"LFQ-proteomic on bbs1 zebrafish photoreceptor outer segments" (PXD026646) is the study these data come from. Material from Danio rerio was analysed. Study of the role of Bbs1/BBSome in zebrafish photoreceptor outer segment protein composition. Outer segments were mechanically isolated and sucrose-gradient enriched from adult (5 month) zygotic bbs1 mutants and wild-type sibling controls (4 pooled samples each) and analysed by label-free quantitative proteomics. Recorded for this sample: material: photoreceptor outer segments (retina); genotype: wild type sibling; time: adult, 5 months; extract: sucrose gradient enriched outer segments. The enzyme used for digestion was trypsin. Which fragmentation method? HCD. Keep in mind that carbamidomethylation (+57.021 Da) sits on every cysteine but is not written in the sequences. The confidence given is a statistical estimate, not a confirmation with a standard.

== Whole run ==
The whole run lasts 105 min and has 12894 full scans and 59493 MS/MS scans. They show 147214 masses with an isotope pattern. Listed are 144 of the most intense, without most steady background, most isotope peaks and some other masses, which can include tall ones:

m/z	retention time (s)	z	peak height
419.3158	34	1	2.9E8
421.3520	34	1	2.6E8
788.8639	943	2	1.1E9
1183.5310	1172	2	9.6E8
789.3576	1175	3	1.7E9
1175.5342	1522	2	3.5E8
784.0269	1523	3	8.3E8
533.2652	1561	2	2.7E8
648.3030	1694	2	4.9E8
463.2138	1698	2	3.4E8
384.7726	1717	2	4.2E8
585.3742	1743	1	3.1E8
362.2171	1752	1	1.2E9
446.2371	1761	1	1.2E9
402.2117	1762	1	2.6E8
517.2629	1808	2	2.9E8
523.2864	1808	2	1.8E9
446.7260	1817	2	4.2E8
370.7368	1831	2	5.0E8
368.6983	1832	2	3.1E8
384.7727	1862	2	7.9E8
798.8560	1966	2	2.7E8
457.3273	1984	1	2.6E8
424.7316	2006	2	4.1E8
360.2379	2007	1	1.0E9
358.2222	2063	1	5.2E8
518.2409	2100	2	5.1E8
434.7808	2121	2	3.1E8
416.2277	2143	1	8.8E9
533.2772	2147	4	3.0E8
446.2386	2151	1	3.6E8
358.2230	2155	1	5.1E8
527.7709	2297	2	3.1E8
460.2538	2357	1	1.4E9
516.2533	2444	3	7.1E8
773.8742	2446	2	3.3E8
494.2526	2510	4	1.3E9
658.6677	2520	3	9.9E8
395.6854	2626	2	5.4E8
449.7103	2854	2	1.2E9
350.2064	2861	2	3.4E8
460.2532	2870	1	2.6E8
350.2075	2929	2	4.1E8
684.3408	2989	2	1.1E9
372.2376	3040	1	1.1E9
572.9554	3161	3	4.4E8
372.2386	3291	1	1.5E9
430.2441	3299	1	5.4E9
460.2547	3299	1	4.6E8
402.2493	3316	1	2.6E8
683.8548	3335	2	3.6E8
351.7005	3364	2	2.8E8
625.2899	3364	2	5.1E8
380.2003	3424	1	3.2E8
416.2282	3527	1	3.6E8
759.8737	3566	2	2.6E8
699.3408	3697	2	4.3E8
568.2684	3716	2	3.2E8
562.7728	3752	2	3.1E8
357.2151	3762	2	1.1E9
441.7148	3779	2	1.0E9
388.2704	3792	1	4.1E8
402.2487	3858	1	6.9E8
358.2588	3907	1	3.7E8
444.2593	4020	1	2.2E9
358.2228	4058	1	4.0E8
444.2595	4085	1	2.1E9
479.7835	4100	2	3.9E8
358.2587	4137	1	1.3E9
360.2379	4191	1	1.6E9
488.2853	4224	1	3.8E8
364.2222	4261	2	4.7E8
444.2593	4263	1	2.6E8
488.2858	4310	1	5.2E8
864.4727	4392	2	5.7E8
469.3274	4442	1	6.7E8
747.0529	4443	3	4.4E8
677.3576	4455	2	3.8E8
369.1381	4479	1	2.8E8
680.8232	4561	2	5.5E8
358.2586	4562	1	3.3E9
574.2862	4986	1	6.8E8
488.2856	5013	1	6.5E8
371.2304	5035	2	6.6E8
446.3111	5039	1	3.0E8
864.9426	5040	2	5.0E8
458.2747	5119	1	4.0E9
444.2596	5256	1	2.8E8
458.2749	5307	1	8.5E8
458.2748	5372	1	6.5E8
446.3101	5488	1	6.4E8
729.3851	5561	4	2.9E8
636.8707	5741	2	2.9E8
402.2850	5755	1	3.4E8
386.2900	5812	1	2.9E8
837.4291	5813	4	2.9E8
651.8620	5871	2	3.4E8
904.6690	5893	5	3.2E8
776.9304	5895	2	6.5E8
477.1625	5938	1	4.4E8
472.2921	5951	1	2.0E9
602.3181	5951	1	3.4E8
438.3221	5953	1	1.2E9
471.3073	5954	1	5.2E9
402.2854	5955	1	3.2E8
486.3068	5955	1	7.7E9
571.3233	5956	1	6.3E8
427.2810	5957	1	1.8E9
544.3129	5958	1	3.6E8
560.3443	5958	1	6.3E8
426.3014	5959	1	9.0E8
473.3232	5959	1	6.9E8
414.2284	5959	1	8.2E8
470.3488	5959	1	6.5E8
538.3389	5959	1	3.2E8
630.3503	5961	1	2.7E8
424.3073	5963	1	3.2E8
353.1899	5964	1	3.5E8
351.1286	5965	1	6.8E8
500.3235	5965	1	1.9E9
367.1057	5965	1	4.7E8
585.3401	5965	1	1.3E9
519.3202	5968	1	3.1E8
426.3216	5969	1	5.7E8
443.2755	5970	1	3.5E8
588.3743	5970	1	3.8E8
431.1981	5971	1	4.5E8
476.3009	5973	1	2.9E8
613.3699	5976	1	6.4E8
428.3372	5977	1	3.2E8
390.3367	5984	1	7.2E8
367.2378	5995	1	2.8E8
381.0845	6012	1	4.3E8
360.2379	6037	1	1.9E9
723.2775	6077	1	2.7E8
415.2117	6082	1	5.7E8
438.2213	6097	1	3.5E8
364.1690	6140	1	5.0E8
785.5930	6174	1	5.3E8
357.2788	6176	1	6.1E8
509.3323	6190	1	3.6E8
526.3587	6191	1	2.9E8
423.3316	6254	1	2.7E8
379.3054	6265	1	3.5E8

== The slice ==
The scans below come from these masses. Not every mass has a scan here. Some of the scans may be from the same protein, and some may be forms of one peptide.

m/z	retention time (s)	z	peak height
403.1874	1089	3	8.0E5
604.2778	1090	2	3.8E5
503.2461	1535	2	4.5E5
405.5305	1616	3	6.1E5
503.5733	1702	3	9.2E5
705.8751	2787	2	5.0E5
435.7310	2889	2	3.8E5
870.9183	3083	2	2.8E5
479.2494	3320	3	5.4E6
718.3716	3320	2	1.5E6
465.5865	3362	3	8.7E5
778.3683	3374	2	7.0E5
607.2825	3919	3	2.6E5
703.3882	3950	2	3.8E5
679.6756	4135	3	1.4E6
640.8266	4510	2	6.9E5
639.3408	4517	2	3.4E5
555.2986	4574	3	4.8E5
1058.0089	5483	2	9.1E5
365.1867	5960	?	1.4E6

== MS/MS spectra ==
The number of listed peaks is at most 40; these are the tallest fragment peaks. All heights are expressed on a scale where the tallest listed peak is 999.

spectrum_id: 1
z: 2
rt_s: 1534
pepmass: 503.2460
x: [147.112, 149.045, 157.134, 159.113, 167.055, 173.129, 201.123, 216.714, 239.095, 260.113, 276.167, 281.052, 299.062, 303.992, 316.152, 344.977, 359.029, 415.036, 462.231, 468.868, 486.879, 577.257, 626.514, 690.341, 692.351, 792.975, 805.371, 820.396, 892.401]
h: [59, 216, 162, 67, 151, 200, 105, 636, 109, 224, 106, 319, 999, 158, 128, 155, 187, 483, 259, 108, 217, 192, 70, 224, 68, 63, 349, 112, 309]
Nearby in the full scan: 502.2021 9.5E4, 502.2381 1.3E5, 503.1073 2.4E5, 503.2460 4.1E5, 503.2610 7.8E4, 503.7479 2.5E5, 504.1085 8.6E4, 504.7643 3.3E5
Annotation: y2 +TR 276.167, y4 +GE 462.231, y5 +D 577.257, y6 +L 690.341, y7 +D 805.371, y8 +S 892.401, b2 +LS 201.123, b3 +D 316.152, a2 173.129
Candidates, best first:
1) LSDLDGETR (99%)

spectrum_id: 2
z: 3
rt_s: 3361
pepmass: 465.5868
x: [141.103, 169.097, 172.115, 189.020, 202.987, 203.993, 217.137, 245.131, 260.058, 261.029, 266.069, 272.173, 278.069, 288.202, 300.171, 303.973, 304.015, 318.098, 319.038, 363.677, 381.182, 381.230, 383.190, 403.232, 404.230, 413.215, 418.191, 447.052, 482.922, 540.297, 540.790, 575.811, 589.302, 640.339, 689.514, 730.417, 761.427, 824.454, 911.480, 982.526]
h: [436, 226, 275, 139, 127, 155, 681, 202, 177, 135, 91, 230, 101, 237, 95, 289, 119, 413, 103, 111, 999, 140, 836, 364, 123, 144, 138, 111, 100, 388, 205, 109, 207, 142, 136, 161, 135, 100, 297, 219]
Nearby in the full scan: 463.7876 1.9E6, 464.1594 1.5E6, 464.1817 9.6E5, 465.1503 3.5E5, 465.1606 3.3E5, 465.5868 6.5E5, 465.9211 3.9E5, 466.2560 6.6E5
Annotation: y5 640.339, y7 +AL 824.454, y8 +S 911.480, y10++ +PA 540.297, y11++ +A 575.811, b2 +ML 245.131, b4 +AP 413.215, b10 982.526, a2 217.137
Candidates, best first:
1) MLAPASALNIHEK (99%)

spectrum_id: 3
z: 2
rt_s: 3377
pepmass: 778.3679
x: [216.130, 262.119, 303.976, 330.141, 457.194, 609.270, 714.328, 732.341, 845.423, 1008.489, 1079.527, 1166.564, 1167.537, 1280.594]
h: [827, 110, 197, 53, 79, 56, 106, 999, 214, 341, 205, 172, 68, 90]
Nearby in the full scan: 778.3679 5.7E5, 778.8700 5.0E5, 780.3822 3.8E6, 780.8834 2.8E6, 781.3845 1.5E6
Annotation: y6 732.341, y7 +I 845.423, y8 +Y 1008.489, y9 +A 1079.527, y10 +S 1166.564, y12++ +FN 714.328, b12 1280.594, internal-FN 262.119, internal-PTEE 457.194
Candidates, best first:
1) GAFNSAYIPTEEEK (99%)

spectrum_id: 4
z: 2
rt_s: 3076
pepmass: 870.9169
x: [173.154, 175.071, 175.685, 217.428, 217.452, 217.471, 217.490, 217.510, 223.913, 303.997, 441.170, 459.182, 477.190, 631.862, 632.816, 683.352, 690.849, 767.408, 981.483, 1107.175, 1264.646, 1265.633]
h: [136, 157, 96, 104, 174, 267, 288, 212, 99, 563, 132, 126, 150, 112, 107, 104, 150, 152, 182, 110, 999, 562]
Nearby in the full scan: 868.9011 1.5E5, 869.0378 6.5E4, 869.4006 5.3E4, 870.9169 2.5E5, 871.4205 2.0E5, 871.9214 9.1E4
Annotation: y6 767.408, y8 +DV 981.483, y11 +PSV 1264.646, y11++ 632.816, b2 +SS 175.071, b5 +SSQ 477.190, b5-H2O 459.182
Candidates, best first:
1) SSSSQPSVDVSYEQLK (85%)

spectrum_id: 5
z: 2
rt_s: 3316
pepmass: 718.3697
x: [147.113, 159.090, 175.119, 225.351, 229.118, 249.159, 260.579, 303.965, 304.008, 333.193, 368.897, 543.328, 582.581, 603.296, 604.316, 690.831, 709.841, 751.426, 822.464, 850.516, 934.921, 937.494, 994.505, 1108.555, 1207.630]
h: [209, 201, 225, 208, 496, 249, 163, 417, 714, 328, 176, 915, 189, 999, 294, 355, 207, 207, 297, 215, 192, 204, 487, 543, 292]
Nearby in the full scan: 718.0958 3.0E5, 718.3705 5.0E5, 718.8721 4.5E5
Annotation: y1 +K 147.113, y2 +W 333.193, y4 +PL 543.328, y6 +AH 751.426, y7 +A 822.464, y8 +D 937.494, y9 +G 994.505, y10 +N 1108.555, y11 +V 1207.630, y11++ 604.316, b2 +ID 229.118, immonium W 159.090
Candidates, best first:
1) IDVNGDAAHPLWK (99%)

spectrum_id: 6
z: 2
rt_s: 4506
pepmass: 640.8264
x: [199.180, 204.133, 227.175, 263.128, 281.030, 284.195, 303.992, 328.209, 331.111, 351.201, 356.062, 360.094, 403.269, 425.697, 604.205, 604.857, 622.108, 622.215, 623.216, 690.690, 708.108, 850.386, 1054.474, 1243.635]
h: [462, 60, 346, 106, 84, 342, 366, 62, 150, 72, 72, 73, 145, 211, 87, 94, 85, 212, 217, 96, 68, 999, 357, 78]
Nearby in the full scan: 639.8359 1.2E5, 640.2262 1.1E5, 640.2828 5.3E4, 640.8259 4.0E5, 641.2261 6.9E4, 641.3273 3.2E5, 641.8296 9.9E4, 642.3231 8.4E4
Annotation: y2 +GK 204.133, y3 +F 351.201, y7 850.386, y7++ 425.697, y9 +GF 1054.474, b2 +IL 227.175, b3 +G 284.195, a2 199.180
Candidates, best first:
1) ILGFPCNQFGK (99%)

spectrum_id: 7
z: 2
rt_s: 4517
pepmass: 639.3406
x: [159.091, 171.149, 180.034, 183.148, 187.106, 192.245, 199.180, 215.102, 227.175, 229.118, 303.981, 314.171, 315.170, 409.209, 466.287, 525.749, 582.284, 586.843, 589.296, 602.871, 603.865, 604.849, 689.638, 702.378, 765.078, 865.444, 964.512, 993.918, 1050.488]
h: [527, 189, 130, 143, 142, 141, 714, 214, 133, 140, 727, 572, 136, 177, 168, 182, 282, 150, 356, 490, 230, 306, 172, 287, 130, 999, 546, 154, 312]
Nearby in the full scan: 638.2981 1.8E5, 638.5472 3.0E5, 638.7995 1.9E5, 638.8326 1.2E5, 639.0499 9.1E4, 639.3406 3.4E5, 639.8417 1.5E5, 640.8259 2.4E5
Annotation: y5 589.296, y6 +I 702.378, y7 +Y 865.444, y8 +V 964.512, b2 +VD 215.102, b3 +V 314.171, a2 187.106
Candidates, best first:
1) VDVVYIDIADR (99%)

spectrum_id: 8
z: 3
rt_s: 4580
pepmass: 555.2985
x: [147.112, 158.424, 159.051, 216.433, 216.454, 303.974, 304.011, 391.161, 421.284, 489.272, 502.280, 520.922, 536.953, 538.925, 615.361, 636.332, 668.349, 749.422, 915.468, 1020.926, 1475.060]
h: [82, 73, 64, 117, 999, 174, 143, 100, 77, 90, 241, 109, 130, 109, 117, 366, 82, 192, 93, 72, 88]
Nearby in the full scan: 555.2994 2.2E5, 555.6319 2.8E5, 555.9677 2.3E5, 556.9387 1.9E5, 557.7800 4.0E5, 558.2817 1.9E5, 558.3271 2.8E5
Annotation: y1 +K 147.112, y4 +NEV 489.272, y5 +F 636.332, y6 +L 749.422, b5 502.280, b6 +I 615.361, b9 +DGQ 915.468, internal-FNE 391.161, internal-PPLI 421.284
Candidates, best first:
1) GHPPLIDGQLFNEVK (90%)

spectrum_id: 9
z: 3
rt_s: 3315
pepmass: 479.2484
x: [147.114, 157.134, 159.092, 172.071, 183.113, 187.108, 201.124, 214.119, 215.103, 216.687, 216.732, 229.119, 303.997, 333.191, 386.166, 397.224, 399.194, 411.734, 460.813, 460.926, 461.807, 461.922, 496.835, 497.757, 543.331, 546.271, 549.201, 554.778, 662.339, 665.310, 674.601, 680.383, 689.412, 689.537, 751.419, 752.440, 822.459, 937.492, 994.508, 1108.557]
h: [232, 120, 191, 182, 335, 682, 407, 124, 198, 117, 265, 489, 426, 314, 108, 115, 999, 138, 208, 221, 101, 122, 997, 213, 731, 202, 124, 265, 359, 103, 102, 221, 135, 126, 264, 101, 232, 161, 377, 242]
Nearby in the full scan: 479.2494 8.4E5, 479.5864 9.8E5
The same neutral mass as scan 5, in a different charge state and at about the same time. Shared peaks include that scan's y1, y2, y4, y6, y7, y8, y9 and y10.
Annotation: y1 +K 147.114, y2 +W 333.191, y4 +PL 543.331, y5 +H 680.383, y6 +A 751.419, y7 +A 822.459, y7++ 411.734, y8 +D 937.492, y9 +G 994.508, y9++ 497.757, y10 +N 1108.557, y10++ 554.778, b2 +ID 229.119, y10-NH3++ 546.271, a2 201.124, internal-NG 172.071, internal-DV-CO 187.108, internal-VN 214.119, internal-DV 215.103, internal-DVNG 386.166, internal-PLW 397.224, immonium W 159.092
Candidates, best first:
1) IDVNGDAAHPLWK (99%)

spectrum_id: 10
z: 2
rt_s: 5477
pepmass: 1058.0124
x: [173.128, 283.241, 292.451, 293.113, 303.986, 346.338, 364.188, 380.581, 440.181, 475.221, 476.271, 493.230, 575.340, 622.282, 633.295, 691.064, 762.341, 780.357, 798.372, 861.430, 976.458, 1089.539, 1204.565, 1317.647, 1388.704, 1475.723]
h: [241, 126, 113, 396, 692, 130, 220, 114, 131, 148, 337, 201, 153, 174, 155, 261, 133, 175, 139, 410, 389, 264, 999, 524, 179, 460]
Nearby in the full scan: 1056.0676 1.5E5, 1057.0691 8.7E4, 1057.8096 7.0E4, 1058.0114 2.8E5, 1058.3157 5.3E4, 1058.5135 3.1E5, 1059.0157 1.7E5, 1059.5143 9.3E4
Annotation: y4 476.271, y5 +V 575.340, y8 +GND 861.430, y9 +D 976.458, y10 +I 1089.539, y11 +D 1204.565, y12 +I 1317.647, y13 +A 1388.704, y14 +S 1475.723, b3 +SIY 364.188, b4 +E 493.230, b7 +FSA 798.372, b4-H2O 475.221, b5-H2O 622.282, b7-H2O 780.357, a2 173.128, internal-YE 293.113, internal-YEF 440.181
Candidates, best first:
1) SIYEFSAIDIDGNDVSLEK (99%)

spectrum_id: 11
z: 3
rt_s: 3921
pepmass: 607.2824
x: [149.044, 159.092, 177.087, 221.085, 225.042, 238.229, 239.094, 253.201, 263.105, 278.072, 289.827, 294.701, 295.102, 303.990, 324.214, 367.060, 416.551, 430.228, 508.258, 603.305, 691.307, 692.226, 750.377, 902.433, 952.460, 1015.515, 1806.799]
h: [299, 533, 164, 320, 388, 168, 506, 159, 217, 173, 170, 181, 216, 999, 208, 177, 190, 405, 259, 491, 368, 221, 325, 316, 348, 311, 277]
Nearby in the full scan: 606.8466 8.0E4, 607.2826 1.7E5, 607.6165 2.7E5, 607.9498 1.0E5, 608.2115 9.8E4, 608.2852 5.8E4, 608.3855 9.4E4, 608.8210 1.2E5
Annotation: y4 430.228, y8 902.433, y9 +L 1015.515, y9++ 508.258, b5 692.226, immonium W 159.092
Candidates, best first:
1) WDEM[Oxidation]NILATYHPADK (90%)

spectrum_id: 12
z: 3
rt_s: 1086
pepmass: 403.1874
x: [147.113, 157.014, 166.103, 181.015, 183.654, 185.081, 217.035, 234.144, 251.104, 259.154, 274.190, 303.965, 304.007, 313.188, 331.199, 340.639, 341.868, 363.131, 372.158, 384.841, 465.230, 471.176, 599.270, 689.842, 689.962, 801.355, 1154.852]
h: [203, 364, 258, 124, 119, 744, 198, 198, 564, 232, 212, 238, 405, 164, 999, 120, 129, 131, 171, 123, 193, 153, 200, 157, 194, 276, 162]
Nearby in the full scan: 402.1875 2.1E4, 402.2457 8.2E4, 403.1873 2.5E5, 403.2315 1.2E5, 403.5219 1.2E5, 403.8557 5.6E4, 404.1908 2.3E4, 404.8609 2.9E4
Annotation: y1 +K 147.113, y2 +S 234.144, y3 +P 331.199, y3++ 166.103, y7 801.355, y8++ +K 465.230, y3-H2O 313.188, a2 251.104
Candidates, best first:
1) DYKPEEDPSK (99%)

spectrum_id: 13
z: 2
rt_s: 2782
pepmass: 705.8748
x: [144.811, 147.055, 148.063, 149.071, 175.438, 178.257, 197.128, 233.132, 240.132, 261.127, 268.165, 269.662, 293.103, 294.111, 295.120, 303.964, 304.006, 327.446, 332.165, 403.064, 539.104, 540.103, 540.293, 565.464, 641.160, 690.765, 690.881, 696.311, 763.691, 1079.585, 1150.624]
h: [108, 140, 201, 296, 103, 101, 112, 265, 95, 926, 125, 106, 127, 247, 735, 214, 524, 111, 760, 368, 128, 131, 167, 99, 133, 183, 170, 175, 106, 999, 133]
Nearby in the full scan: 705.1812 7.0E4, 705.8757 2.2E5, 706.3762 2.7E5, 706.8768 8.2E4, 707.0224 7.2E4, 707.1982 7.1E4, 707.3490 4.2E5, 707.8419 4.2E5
Annotation: y10 1079.585, y10++ 540.293, y11 +A 1150.624, b2 +M[Oxidation]L 261.127, b3 +A 332.165, b2-CH4SO 197.128, b3-CH4SO 268.165, a2 233.132
Candidates, best first:
1) M[Oxidation]LAPASALNIHEK (60%)

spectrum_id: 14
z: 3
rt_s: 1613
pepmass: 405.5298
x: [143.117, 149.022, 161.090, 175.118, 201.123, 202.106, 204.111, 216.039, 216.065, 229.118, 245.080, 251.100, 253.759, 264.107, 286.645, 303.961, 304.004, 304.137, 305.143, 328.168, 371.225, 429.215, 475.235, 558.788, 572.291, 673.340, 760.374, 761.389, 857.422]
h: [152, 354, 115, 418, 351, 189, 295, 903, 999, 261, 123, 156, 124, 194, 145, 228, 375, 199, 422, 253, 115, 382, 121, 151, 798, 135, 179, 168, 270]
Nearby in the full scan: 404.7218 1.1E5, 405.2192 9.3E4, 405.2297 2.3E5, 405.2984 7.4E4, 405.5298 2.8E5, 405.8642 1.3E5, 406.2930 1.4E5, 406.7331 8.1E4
Annotation: y1 +R 175.118, y3 +YH 475.235, y4 +P 572.291, y4++ 286.645, y5 +T 673.340, y6 +S 760.374, y7 +P 857.422, y7++ 429.215, b2 +ID 229.118, y5-H2O++ 328.168, a2 201.123
Candidates, best first:
1) IDEPSTPYHR (95%)

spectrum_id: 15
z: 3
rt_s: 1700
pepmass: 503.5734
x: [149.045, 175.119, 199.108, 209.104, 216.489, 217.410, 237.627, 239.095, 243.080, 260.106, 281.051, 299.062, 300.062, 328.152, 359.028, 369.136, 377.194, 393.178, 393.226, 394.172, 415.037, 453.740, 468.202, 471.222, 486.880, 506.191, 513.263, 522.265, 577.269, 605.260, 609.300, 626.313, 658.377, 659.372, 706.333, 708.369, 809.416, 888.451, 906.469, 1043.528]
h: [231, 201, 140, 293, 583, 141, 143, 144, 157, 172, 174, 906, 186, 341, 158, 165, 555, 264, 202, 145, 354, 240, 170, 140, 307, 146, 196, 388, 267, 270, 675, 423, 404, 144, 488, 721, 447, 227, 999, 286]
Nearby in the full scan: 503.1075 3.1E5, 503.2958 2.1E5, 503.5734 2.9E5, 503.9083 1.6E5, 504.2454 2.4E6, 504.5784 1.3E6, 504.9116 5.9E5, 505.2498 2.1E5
Annotation: y6 658.377, b3 +RYG 377.194, b4++ +P 237.627
Candidates, best first:
1) RYGPM[Oxidation]DDPSVVEK (90%)

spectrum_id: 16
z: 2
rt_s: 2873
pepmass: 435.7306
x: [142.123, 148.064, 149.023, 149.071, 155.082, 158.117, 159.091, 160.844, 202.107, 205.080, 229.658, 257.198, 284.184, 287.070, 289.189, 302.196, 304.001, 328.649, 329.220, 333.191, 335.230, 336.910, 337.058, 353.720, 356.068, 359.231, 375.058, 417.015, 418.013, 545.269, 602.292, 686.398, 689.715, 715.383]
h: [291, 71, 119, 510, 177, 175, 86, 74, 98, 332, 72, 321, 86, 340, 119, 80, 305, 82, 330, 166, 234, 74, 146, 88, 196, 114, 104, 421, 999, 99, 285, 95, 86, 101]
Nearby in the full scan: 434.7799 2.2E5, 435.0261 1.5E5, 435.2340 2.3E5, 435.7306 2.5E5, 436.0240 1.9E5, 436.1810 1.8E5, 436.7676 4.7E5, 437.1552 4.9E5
Annotation: y2 +WK 333.191, y4 +PD 545.269, y5 +G 602.292, y6 +L 715.383, b2 +GP 155.082, immonium W 159.091
Candidates, best first:
1) GPLGPDWK via the M+1 peak (85%)

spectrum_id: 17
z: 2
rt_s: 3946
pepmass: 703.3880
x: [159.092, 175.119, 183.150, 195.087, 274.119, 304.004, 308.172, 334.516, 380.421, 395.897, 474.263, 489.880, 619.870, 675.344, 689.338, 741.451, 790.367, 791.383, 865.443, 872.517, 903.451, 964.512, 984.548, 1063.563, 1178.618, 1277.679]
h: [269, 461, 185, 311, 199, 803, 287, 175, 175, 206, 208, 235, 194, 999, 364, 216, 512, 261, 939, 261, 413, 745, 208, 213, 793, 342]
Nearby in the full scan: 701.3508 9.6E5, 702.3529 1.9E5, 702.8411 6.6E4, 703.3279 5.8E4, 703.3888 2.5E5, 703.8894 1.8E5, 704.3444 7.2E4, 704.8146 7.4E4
Annotation: y1 +R 175.119, y4 +IAD 474.263, y7 +YID 865.443, y8 +V 964.512, y9 +V 1063.563, y10 +D 1178.618, y11 +V 1277.679
Candidates, best first:
1) KVDVVYIDIADR (99%)

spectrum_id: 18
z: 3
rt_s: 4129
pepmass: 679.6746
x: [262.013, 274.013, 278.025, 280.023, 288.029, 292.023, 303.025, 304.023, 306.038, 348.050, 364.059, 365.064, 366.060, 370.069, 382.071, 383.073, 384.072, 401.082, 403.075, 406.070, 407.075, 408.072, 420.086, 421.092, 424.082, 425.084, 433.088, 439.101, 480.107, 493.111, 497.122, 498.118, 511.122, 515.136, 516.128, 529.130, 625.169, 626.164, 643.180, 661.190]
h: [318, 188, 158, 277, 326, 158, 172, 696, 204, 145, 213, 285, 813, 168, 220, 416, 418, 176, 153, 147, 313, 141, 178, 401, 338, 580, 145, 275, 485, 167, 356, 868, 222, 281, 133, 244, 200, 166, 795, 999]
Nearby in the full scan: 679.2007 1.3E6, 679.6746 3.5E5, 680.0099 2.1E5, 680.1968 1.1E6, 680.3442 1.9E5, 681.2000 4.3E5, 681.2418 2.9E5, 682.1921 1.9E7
Annotation: none made
Candidates, best first:
1) TPVNYTQLAAMHVTYAEK (60%)

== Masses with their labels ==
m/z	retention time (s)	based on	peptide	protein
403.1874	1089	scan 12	DYKPEEDPSK	pitpnab
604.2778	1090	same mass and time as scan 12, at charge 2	DYKPEEDPSK	pitpnab
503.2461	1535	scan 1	LSDLDGETR	nudc
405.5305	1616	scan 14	IDEPSTPYHR	ppp1r2
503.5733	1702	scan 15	RYGPM[Oxidation]DDPSVVEK	gpx4b
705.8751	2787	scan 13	M[Oxidation]LAPASALNIHEK (uncertain)	pitpnab, if the peptide is right
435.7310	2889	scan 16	GPLGPDWK via the M+1 peak	pitpnab
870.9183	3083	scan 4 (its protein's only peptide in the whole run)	SSSSQPSVDVSYEQLK	tstd3 (rests on one peptide)
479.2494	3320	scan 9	IDVNGDAAHPLWK	gpx4b
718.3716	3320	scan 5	IDVNGDAAHPLWK	gpx4b
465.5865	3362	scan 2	MLAPASALNIHEK	pitpnab
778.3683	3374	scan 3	GAFNSAYIPTEEEK	ociad1
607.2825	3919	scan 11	WDEM[Oxidation]NILATYHPADK	ppp1r2
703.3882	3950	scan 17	KVDVVYIDIADR	pitpnab
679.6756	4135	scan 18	TPVNYTQLAAMHVTYAEK (uncertain)	gpx4b, if the peptide is right
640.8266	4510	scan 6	ILGFPCNQFGK	gpx4b
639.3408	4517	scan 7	VDVVYIDIADR	pitpnab
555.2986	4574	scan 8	GHPPLIDGQLFNEVK	nudc
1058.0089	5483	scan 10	SIYEFSAIDIDGNDVSLEK	gpx4b
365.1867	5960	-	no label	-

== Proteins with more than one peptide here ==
- Scans 1 and 8: 2 peptides of Nuclear migration protein nudC (nudc, Q7ZVD2). These scans cover residues 215-229 and 278-286 of its 333 residues.
- Scans 2, 7, 12, 16 and 17: 5 peptides of Phosphatidylinositol transfer protein alpha isoform (pitpnab, A0A8M1RHH5). These scans cover residues 73-85, 134-145, 152-161 and 170-177 of its 270 residues. Scan 13 may belong here too.
- Scans 5, 6, 9, 10 and 15: 4 peptides of Glutathione peroxidase (gpx4b, A0A8M1N743). These scans cover residues 34-52, 91-101, 127-139 and 173-185 of its 191 residues. Scan 18 may belong here too.
- Scans 11 and 14: 2 peptides of Protein phosphatase 1, regulatory (inhibitor) subunit 2 (ppp1r2, Q6P0J0). These scans cover residues 48-62 and 69-78 of its 204 residues.